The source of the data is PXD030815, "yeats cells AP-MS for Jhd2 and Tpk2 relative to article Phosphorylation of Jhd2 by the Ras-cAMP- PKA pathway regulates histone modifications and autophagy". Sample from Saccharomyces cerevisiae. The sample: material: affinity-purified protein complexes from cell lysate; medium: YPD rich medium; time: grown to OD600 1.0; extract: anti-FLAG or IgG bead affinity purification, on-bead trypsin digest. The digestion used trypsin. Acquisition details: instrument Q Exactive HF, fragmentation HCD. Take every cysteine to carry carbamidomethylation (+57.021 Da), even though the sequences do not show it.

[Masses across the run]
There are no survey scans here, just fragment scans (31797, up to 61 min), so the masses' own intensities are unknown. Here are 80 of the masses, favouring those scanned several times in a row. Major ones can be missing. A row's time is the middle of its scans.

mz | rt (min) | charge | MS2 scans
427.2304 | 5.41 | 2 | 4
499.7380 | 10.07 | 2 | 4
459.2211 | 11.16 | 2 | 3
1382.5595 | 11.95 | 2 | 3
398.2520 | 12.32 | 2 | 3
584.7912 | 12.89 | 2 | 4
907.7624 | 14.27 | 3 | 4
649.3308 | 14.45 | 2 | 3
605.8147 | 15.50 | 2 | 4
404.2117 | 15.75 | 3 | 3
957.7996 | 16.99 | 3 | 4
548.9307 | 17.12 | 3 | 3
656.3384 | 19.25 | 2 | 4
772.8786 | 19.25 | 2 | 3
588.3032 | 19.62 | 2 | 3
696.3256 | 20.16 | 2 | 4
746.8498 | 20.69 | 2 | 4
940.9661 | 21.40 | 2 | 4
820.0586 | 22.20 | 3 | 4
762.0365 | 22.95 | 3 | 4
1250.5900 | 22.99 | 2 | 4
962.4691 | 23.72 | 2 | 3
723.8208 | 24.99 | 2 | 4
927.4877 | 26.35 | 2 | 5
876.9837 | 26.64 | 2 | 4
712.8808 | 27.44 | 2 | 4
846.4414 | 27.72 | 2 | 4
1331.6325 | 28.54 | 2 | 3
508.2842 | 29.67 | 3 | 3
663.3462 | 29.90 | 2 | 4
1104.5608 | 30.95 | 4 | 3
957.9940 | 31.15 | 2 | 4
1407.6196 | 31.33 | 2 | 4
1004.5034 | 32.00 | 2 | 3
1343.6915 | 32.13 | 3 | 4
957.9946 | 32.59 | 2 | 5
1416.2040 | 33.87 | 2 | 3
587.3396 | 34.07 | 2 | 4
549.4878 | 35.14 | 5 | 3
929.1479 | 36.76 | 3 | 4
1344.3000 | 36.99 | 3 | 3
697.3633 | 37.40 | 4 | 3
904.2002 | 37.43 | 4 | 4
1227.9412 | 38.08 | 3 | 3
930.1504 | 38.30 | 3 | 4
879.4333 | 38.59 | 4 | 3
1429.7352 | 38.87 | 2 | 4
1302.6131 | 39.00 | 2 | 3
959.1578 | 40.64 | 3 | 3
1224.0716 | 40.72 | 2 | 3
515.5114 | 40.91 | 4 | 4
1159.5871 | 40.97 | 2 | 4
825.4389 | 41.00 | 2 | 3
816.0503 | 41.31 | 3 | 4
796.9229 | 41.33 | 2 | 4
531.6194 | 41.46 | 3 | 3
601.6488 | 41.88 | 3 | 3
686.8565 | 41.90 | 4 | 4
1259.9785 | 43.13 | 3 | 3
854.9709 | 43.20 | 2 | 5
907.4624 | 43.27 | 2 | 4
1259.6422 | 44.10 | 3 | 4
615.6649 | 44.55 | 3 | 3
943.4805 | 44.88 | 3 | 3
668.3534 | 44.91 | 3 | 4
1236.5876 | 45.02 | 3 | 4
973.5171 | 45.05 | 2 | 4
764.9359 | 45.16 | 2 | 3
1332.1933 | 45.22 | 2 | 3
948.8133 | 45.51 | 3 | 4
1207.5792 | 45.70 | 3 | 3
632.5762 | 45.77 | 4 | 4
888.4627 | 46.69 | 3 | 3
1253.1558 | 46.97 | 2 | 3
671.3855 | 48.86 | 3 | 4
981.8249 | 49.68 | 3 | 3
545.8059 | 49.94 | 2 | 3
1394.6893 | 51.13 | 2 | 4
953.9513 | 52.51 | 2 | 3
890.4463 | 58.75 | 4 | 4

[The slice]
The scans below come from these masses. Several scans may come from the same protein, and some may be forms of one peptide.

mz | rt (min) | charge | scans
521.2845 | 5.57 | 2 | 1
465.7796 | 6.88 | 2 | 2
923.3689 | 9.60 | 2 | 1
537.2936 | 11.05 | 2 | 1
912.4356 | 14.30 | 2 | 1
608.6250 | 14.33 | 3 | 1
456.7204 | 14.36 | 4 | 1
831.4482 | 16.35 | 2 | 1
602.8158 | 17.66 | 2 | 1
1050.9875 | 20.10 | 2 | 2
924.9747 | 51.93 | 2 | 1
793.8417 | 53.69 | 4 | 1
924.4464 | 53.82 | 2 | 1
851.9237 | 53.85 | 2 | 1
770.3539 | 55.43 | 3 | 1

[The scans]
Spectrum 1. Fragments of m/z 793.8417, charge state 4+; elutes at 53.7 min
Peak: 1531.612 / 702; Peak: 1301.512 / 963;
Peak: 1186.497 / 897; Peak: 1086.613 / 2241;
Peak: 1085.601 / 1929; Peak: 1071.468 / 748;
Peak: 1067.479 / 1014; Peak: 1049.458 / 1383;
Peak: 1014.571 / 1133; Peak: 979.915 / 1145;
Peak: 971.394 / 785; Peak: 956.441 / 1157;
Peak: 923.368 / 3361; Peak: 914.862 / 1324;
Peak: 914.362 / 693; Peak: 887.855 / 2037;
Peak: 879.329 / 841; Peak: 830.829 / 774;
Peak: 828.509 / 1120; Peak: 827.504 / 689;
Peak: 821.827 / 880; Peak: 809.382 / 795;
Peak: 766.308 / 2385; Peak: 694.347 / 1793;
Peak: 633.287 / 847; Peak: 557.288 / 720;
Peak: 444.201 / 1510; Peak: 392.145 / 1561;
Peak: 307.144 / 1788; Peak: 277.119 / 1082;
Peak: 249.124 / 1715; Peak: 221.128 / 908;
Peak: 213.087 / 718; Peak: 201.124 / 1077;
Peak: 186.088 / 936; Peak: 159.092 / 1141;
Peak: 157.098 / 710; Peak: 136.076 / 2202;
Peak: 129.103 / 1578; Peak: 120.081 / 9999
Ranking: {"FEDLQGFETFIANETEDDDFDHLHCK": "confident, 99%"}
Fragment ions:
F immonium 120.08
y1-H2O 129.10
internal-QG 186.09
a2 249.12
b2 277.12
y2 307.14
b3 392.15
y3 444.20
y4 557.29
b5 633.29
y5 694.35
y12++ 766.31
y6 809.38
y13-H2O++ 821.83
y13++ 830.83
y14-NH3++ 879.33
y14++ 887.86
y15-H2O++ 914.36
y15-NH3++ 914.86
y15++ 923.37
y7 956.44
y16-NH3++ 971.39
y16++ 979.92
b9-H2O 1049.46
b9 1067.48
y8 1071.47
y9 1186.50
y10 1301.51
y12 1531.61

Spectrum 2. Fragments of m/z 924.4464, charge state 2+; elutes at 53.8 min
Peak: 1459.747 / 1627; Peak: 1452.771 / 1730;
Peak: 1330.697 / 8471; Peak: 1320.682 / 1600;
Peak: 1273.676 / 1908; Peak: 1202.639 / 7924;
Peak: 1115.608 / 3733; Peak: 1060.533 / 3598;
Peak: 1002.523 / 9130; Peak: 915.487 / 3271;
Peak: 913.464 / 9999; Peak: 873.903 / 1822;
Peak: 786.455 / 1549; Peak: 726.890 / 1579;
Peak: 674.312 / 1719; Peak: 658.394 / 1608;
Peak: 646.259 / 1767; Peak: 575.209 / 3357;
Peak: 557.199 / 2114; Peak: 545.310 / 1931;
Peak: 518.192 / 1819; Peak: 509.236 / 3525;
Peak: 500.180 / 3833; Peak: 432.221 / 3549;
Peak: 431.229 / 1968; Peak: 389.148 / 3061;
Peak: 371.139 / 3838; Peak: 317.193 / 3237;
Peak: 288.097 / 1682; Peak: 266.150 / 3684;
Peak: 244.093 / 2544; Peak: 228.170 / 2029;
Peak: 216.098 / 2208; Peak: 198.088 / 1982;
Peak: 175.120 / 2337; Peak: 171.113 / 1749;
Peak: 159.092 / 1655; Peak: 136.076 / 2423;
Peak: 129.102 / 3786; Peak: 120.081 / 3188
Ranking: {"[Acetyl]-MNTEGASLSEQLLDAAR": "confident, 99%"}
Fragment ions:
y1 175.12
internal-NT-H2O 198.09
internal-NT 216.10
b2 288.10
y3 317.19
b3-H2O 371.14
b3 389.15
y4 432.22
b4-H2O 500.18
b4 518.19
y5 545.31
b5-H2O 557.20
b5 575.21
b6 646.26
y6 658.39
y7 786.46
y8 915.49
y9 1002.52
y10 1115.61
y11 1202.64
y12 1273.68
y13 1330.70
y14 1459.75

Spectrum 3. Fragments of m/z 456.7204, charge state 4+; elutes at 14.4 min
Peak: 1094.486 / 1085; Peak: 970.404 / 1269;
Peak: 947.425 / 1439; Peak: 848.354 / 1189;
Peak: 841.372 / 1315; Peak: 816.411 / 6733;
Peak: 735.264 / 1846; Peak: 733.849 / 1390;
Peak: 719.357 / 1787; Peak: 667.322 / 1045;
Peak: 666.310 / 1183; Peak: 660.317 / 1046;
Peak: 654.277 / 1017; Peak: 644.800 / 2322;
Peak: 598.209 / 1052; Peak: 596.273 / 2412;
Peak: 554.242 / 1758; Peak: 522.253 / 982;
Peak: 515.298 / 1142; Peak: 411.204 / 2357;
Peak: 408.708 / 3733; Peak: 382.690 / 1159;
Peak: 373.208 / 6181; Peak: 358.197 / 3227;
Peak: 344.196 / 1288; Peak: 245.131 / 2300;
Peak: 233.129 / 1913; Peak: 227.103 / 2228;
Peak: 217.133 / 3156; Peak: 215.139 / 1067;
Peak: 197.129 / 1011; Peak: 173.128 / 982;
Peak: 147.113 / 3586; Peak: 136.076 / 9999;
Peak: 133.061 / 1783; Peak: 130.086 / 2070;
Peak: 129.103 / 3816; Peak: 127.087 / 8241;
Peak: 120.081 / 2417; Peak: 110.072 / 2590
Ranking: {"YPPFVLHESHEDPEK": "confident, 99%"}
Fragment ions:
H immonium 110.07
F immonium 120.08
y1-H2O 129.10
y1-NH3 130.09
Y immonium 136.08
y1 147.11
a2 233.13
internal-PFV 344.20
y3 373.21
y9++ 554.24
y11++ 660.32
y12++ 733.85
y7 841.37
y8 970.40

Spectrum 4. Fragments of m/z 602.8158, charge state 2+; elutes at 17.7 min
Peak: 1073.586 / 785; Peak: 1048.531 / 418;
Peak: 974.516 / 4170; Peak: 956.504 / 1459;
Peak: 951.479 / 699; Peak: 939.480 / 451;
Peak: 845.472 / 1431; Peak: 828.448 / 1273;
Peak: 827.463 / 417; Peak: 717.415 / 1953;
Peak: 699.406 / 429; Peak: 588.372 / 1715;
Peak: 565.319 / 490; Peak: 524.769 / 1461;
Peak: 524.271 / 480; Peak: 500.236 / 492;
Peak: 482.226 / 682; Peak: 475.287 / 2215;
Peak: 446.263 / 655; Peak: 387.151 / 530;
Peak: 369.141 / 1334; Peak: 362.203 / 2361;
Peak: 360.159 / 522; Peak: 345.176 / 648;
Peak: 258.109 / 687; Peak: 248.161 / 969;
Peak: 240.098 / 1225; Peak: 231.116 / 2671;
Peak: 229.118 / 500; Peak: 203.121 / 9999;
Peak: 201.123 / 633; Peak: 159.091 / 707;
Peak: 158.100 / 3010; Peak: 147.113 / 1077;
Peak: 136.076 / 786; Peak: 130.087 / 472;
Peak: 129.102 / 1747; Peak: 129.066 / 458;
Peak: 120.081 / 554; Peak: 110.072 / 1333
Ranking: {"MVEQELLNTK": "confident, 99%"}
Fragment ions:
y1-H2O 129.10
y1-NH3 130.09
y1 147.11
internal-VE-CO 201.12
a2 203.12
internal-VE 229.12
b2 231.12
internal-EQ-H2O 240.10
y2 248.16
internal-EQ 258.11
y3-NH3 345.18
b3 360.16
y3 362.20
internal-EQE-H2O 369.14
internal-EQE 387.15
y4 475.29
internal-EQEL 500.24
y5 588.37
y6-H2O 699.41
y6 717.42
y7-H2O 827.46
y7-NH3 828.45
y7 845.47
y8-H2O 956.50
y8 974.52
y9 1073.59

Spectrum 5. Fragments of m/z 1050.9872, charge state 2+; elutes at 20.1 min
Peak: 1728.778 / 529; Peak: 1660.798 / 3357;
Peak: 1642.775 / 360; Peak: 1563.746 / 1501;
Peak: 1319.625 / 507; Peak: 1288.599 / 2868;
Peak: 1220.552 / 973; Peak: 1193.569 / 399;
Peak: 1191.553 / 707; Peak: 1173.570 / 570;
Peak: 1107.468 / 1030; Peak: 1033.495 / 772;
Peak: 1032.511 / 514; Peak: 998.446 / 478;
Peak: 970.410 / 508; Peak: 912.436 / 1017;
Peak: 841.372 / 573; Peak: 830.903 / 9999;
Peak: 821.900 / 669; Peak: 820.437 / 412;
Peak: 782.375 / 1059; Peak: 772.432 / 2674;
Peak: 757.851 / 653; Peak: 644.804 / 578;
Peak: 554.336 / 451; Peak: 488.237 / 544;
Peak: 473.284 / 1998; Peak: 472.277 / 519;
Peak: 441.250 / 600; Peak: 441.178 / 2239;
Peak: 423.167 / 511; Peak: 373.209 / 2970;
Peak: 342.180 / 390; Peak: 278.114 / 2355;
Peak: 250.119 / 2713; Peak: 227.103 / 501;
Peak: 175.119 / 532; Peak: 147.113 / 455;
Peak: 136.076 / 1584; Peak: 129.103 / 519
Against scan 3, the neutral mass is about 277.11 Da heavier. Shared peaks include that scan's y1, y3, y7 and y8.
Ranking: {"NYYPPFVLHESHEDPEK": "confident, 99%"}
Fragment ions:
y1-H2O 129.10
Y immonium 136.08
y1 147.11
internal-PE 227.10
a2 250.12
b2 278.11
internal-PPF 342.18
y3 373.21
b3-H2O 423.17
b3 441.18
internal-PPFV 441.25
y4 488.24
internal-PPFVL 554.34
y13++ 782.38
y14-H2O++ 821.90
y14++ 830.90
y7 841.37
y15++ 912.44
y8 970.41
y9 1107.47
y10 1220.55
y11 1319.63
y13 1563.75
y14-H2O 1642.78
y14 1660.80
b14 1728.78

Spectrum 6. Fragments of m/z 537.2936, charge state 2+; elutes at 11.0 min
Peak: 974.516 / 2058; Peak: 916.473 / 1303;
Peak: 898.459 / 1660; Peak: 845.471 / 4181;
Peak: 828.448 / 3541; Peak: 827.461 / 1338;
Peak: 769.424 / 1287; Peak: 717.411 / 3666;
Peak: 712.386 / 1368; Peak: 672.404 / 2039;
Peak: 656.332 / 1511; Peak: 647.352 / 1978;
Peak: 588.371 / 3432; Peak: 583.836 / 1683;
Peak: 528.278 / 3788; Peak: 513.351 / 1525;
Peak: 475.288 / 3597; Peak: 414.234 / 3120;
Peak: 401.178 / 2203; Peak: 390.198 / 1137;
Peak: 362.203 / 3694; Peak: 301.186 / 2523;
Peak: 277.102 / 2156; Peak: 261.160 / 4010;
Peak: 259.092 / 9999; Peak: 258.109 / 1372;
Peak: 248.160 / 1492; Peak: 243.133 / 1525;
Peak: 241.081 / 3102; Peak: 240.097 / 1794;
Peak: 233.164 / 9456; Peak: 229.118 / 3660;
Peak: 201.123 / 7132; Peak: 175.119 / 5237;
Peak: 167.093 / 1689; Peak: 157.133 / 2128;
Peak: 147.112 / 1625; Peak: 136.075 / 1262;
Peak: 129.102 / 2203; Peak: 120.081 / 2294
Compared with scan 4, the neutral mass is about 131.04 Da lighter. Recurring here: that scan's y1, y2, y3, y4, y5, y6, y7 and y8. Shifted by that mass: that scan's b3 to 229.12 (b2 here).
Ranking: {"VEQELLNTK": "confident, 99%"}
Fragment ions:
y1-H2O 129.10
y1 147.11
a2 201.12
b2 229.12
y2 248.16
y3 362.20
y7-H2O++ 414.23
y4 475.29
y5 588.37
b6 712.39
y6 717.41
y7-H2O 827.46
y7-NH3 828.45
y7 845.47
y8 974.52

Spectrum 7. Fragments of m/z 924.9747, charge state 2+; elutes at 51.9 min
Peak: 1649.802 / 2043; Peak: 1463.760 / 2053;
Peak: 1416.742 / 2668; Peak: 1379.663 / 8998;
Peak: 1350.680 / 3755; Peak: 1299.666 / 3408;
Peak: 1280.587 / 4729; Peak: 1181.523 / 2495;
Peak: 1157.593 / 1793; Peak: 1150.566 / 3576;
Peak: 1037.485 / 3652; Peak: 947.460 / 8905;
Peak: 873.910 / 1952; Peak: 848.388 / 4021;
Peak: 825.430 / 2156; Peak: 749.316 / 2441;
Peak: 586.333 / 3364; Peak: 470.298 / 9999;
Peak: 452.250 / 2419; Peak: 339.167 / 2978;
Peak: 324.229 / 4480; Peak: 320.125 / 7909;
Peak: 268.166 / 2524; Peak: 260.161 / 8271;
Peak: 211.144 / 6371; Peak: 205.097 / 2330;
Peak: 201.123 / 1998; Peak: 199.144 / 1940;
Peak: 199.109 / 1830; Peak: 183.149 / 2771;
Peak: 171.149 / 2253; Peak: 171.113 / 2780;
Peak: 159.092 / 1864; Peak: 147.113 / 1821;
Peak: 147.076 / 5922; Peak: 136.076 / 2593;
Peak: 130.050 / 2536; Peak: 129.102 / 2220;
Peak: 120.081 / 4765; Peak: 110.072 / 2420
Ranking: {"GFDIPNVEGHDVVPLLQ": "confident, 99%"}
Fragment ions:
H immonium 110.07
F immonium 120.08
y1-NH3 130.05
y1 147.08
internal-VV-CO 171.15
internal-IP-CO 183.15
internal-VV 199.14
b2 205.10
internal-IP 211.14
y2 260.16
b3 320.13
internal-PLL 324.23
y8-NH3++ 452.25
y4 470.30
b11 1181.52
b12 1280.59
b13 1379.66
y13 1416.74

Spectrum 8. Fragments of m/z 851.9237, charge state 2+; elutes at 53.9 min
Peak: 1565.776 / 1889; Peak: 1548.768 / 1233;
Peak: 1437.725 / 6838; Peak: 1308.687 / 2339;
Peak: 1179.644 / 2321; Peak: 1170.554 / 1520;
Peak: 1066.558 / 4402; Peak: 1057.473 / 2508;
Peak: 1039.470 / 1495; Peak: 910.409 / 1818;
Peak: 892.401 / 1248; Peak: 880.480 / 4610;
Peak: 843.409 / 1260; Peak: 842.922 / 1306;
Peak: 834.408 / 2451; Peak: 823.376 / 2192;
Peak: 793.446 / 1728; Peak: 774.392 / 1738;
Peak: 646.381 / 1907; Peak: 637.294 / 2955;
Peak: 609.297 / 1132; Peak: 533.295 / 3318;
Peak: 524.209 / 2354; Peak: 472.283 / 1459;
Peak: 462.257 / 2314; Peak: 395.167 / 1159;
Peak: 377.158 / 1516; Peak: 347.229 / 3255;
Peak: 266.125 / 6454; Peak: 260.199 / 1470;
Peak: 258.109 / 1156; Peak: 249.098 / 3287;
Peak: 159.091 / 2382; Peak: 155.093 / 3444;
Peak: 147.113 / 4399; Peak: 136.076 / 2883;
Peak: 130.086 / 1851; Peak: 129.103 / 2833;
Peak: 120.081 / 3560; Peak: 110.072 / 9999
Ranking: {"HQEELWSFIADSLK": "confident, 99%"}
Fragment ions:
H immonium 110.07
F immonium 120.08
y1-H2O 129.10
y1-NH3 130.09
y1 147.11
W immonium 159.09
b2-NH3 249.10
internal-QE 258.11
y2 260.20
b2 266.13
y3 347.23
b3-H2O 377.16
b3 395.17
y4 462.26
b4 524.21
y5 533.30
a5 609.30
b5 637.29
y6 646.38
y13-H2O++ 774.39
y7 793.45
b6 823.38
p-H2O++ 842.92
p-NH3++ 843.41
y8 880.48
b7-H2O 892.40
b7 910.41
b8-H2O 1039.47
b8 1057.47
y9 1066.56
b9 1170.55
y10 1179.64
y11 1308.69
y12 1437.73
y13-NH3 1548.77
y13 1565.78

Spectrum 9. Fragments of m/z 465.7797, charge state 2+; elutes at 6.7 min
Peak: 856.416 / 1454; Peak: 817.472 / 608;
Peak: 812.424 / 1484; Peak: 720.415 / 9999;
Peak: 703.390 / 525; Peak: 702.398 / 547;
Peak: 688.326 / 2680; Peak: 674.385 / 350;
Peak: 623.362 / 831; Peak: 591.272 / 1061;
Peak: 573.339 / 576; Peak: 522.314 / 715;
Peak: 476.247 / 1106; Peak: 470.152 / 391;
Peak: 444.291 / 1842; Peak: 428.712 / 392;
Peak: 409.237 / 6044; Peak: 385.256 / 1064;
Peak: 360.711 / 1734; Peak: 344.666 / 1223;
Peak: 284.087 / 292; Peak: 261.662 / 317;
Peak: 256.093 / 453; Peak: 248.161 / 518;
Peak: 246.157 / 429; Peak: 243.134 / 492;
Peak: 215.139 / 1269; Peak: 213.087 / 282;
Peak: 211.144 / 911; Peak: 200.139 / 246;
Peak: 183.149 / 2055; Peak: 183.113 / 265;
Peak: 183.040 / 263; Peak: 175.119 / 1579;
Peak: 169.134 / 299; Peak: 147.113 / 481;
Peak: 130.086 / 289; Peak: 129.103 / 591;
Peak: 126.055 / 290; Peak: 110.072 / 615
Ranking: {"LPPTHPIR": "confident, 99%"}
Fragment ions:
H immonium 110.07
y1 175.12
a2 183.15
b2 211.14
y4++ 261.66
y6++ 360.71
y3 385.26
y4 522.31
y5 623.36
y6-H2O 702.40
y6-NH3 703.39
y6 720.42
y7 817.47

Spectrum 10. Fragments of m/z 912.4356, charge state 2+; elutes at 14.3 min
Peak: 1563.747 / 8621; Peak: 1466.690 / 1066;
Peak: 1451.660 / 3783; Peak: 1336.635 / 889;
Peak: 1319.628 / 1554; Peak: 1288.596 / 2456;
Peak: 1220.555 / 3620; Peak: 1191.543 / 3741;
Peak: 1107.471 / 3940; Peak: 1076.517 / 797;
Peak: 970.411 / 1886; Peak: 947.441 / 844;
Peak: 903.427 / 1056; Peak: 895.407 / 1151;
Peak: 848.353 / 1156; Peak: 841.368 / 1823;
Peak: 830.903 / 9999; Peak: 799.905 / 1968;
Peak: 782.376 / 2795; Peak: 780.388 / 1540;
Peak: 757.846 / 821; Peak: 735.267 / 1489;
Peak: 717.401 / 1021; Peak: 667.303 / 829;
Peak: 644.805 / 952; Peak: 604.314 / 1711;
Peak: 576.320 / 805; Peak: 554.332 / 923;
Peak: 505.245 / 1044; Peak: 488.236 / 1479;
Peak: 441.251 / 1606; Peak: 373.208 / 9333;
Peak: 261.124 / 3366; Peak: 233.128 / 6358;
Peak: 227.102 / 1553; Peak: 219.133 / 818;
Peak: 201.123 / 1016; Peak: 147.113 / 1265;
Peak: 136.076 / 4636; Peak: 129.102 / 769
Same neutral mass as scan 3, at another charge and at about the same time. Recurring here: that scan's y1, y3, y7 and y8.
Ranking: {"YPPFVLHESHEDPEK": "confident, 99%"}
Fragment ions:
y1-H2O 129.10
Y immonium 136.08
y1 147.11
internal-PE 227.10
a2 233.13
b2 261.12
y3 373.21
internal-PPFV 441.25
y4 488.24
b4 505.25
internal-PPFVL 554.33
a5 576.32
b5 604.31
b6 717.40
y13++ 782.38
y14++ 830.90
y7 841.37
p-H2O++ 903.43
y8 970.41
y9 1107.47
y10 1220.56
y11 1319.63
b11 1336.64
b12 1451.66
y12 1466.69
y13 1563.75

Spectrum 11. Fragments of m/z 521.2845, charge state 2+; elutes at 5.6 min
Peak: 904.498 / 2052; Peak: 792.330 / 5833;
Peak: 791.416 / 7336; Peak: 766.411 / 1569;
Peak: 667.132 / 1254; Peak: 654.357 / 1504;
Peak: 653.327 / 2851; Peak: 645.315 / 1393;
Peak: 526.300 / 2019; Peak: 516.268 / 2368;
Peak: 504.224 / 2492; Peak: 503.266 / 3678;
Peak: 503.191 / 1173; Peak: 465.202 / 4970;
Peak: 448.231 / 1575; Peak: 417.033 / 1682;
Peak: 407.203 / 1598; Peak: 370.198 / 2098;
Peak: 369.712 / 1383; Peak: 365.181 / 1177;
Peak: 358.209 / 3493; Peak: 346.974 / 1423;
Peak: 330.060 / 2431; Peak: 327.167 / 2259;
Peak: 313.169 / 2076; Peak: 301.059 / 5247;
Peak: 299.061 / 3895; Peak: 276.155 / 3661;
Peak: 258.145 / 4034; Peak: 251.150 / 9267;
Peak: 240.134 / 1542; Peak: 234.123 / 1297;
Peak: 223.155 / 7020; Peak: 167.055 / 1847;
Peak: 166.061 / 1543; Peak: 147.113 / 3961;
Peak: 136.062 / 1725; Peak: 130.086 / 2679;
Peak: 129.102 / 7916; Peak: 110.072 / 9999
Ranking: {"HLHQHIEK": "confident, 99%"}
Fragment ions:
H immonium 110.07
y1-H2O 129.10
y1-NH3 130.09
y1 147.11
a2 223.16
b2 251.15
y2-H2O 258.15
y2 276.16
b5++ 327.17
b3-H2O 370.20
b7++ 448.23
b4 516.27
y4 526.30
b5 653.33
y5 654.36
b6 766.41
y6 791.42
y7 904.50

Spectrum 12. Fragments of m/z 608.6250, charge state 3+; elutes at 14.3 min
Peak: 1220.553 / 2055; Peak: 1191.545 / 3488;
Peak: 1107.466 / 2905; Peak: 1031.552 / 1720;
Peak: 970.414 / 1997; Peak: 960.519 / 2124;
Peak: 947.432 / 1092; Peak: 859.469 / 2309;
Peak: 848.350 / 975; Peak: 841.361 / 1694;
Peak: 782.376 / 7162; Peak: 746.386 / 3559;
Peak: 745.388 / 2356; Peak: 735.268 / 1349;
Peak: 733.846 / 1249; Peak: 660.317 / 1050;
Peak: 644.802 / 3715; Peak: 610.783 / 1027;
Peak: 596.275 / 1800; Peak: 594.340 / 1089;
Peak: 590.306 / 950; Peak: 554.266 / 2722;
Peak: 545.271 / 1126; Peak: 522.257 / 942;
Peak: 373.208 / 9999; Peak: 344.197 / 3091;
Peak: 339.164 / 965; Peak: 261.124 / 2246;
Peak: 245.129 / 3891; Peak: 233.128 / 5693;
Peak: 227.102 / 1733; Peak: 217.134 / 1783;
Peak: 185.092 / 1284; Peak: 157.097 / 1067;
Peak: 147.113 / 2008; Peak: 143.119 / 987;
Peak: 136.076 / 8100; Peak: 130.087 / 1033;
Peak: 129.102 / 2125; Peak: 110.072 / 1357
The same neutral mass as scan 3, at another charge and at about the same time. The peaks in common include that scan's y1, y3, y7, y8, y11++ and y12++.
Ranking: {"YPPFVLHESHEDPEK": "confident, 99%"}
Fragment ions:
H immonium 110.07
y1-H2O 129.10
y1-NH3 130.09
Y immonium 136.08
y1 147.11
internal-PF-CO 217.13
internal-PE 227.10
a2 233.13
internal-PF 245.13
b2 261.12
internal-PFV 344.20
y3 373.21
internal-PFVLH 594.34
y10++ 610.78
y11++ 660.32
y12++ 733.85
y13++ 782.38
y7 841.36
y8 970.41
y9 1107.47
y10 1220.55

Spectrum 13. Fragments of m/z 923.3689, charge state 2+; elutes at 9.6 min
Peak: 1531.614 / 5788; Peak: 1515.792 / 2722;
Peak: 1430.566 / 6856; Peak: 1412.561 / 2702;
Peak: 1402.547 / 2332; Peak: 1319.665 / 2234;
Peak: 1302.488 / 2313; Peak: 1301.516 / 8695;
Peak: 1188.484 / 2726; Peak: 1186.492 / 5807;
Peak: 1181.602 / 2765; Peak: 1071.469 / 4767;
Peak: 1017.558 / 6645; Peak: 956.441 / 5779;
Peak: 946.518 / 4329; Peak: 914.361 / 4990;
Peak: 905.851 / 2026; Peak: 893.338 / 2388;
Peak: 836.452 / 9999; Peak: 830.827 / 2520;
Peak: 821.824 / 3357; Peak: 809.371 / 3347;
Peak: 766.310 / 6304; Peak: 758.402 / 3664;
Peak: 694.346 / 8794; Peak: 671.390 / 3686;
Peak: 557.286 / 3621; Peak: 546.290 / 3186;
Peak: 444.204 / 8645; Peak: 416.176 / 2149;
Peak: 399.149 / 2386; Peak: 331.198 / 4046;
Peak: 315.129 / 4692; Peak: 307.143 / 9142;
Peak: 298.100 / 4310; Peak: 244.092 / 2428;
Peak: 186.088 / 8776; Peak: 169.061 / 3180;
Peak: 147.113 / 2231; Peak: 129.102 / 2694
Against scan 1, this peptide measures about 1326.61 Da lighter. Recurring here: scan 1's y6, y7, y8, y9, y10, y12, y12++ and y13++.
Ranking: {"ANETEDDDFDHLHCK": "confident, 99%"}
Fragment ions:
y1-H2O 129.10
y1 147.11
b2-NH3 169.06
b2 186.09
internal-NE 244.09
b3-NH3 298.10
y2 307.14
b3 315.13
b4-NH3 399.15
b4 416.18
y3 444.20
y4 557.29
y5 694.35
y12++ 766.31
y6 809.37
y13-H2O++ 821.82
y13++ 830.83
p-H2O++ 914.36
y7 956.44
y8 1071.47
y9 1186.49
y10 1301.52
b12 1402.55
y11-H2O 1412.56
y11 1430.57
y12 1531.61

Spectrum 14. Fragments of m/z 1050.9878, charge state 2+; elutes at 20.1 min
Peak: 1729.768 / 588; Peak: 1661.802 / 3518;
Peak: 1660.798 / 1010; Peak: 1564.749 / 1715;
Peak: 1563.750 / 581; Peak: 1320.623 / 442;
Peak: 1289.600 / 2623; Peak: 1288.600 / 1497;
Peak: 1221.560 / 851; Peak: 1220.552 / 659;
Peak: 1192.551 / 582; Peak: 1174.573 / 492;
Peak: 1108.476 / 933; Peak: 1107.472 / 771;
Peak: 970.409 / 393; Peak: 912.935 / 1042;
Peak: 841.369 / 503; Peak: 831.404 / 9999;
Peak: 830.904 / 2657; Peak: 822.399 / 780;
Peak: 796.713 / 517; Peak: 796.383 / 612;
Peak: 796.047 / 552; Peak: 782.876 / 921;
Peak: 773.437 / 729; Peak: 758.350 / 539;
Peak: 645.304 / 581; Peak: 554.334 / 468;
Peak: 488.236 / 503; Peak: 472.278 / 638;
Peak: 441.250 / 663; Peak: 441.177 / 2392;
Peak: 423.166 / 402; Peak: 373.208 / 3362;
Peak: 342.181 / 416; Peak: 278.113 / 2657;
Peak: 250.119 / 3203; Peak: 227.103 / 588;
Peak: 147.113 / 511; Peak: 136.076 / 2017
Same precursor as scan 5 and at about the same time. Shared peaks include scan 5's y4, y7, y8, y9, y10, y13, y14 and y14++.
Ranking: {"NYYPPFVLHESHEDPEK": "confident, 99%"}
Fragment ions:
Y immonium 136.08
y1 147.11
internal-PE 227.10
a2 250.12
b2 278.11
internal-PPF 342.18
y3 373.21
b3-H2O 423.17
b3 441.18
internal-PPFV 441.25
y4 488.24
internal-PPFVL 554.33
y14++ 830.90
y7 841.37
y8 970.41
y9 1107.47
y9 M+1 1108.48
y10 1220.55
y10 M+1 1221.56
y13 1563.75
y14 1660.80

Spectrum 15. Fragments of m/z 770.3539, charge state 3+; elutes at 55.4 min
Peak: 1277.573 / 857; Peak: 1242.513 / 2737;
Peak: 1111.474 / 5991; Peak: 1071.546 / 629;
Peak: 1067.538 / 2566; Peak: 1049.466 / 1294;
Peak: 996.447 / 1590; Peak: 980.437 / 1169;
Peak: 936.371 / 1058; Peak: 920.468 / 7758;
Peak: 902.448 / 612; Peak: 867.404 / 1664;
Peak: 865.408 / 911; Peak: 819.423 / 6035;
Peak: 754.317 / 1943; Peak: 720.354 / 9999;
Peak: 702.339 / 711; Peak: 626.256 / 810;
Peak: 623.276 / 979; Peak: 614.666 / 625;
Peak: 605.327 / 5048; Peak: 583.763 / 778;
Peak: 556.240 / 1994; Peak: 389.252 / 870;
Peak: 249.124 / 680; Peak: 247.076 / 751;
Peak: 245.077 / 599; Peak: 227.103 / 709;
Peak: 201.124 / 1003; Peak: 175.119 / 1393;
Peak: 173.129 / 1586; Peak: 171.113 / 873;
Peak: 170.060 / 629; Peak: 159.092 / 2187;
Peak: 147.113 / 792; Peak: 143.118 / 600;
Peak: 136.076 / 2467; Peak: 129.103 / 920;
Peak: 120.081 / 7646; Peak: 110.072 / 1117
Ranking: {"MDEIHQLEDMFTVDSETLR": "confident, 99%"}
Fragment ions:
H immonium 110.07
F immonium 120.08
internal-TV-CO 173.13
y1 175.12
internal-TV 201.12
internal-DE 245.08
b2 247.08
internal-FT 249.12
y3 389.25
b9++ 556.24
y5 605.33
b5 626.26
y6-H2O 702.34
y6 720.35
b6 754.32
y7 819.42
b7 867.40
y8 920.47
b8 996.45
y9 1067.54
b9 1111.47
b10 1242.51

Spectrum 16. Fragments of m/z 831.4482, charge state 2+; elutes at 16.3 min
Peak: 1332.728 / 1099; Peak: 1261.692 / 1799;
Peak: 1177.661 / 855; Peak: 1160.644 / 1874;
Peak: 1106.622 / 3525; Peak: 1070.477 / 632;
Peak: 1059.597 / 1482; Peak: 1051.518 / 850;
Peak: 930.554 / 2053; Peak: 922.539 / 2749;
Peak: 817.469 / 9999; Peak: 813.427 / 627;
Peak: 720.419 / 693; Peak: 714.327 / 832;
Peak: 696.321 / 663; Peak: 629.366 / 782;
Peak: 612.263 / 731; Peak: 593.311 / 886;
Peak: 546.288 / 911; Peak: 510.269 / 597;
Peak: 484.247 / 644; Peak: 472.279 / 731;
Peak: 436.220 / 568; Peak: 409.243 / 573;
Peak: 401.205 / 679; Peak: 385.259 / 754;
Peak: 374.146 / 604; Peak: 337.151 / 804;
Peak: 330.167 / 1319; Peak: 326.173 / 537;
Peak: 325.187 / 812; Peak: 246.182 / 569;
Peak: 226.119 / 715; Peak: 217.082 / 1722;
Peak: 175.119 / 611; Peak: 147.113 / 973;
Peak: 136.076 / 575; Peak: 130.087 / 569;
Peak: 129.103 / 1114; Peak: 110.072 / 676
Relative to scan 9, this peptide measures about 731.34 Da heavier. The peaks in common include that scan's y1, y3, y6 and y7.
Ranking: {"SEIATTELPPTHPIR": "confident, 99%"}
Fragment ions:
H immonium 110.07
y1 175.12
b2 217.08
b3 330.17
y3 385.26
b4 401.21
internal-LPPT 409.24
b7-H2O 714.33
y6 720.42
y7 817.47
y8 930.55
y9 1059.60
y10 1160.64
y11 1261.69
y12 1332.73

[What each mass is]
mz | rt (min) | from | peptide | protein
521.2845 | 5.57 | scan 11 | HLHQHIEK | RGI1
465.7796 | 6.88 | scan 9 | LPPTHPIR | BMH1 (or a close relative)
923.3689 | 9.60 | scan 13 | ANETEDDDFDHLHCK | RGI1
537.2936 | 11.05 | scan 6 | VEQELLNTK | HXK1
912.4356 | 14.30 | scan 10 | YPPFVLHESHEDPEK | RGI1
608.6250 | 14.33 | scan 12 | YPPFVLHESHEDPEK | RGI1
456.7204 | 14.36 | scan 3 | YPPFVLHESHEDPEK | RGI1
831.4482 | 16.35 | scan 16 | SEIATTELPPTHPIR | BMH1 (or a close relative)
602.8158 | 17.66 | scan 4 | MVEQELLNTK | HXK1
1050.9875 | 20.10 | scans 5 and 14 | NYYPPFVLHESHEDPEK | RGI1
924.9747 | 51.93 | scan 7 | GFDIPNVEGHDVVPLLQ | HXK1
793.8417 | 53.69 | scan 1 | FEDLQGFETFIANETEDDDFDHLHCK | RGI1
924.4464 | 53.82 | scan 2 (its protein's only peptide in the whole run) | [Acetyl]-MNTEGASLSEQLLDAAR | YGL242C (rests on one peptide)
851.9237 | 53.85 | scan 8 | HQEELWSFIADSLK | HXK1
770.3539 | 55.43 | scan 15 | MDEIHQLEDMFTVDSETLR | HXK1

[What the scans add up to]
- Scans 1, 3, 5, 10, 11, 12, 13 and 14: 5 peptides of Respiratory growth induced protein 1 (RGI1, P40043). These scans cover residues 25-50, 52-68 and 83-90 of its 161 residues.
- Scans 4, 6, 7, 8 and 15: 5 peptides of Hexokinase-1 (HXK1, P04806). These scans cover residues 24-42, 123-136, 139-148 and 177-193 of its 485 residues.
- Scans 9 and 16: 2 peptides of Protein BMH1 (BMH1, P29311). These scans cover residues 158-172 of its 267 residues. Each could also come from a close relative.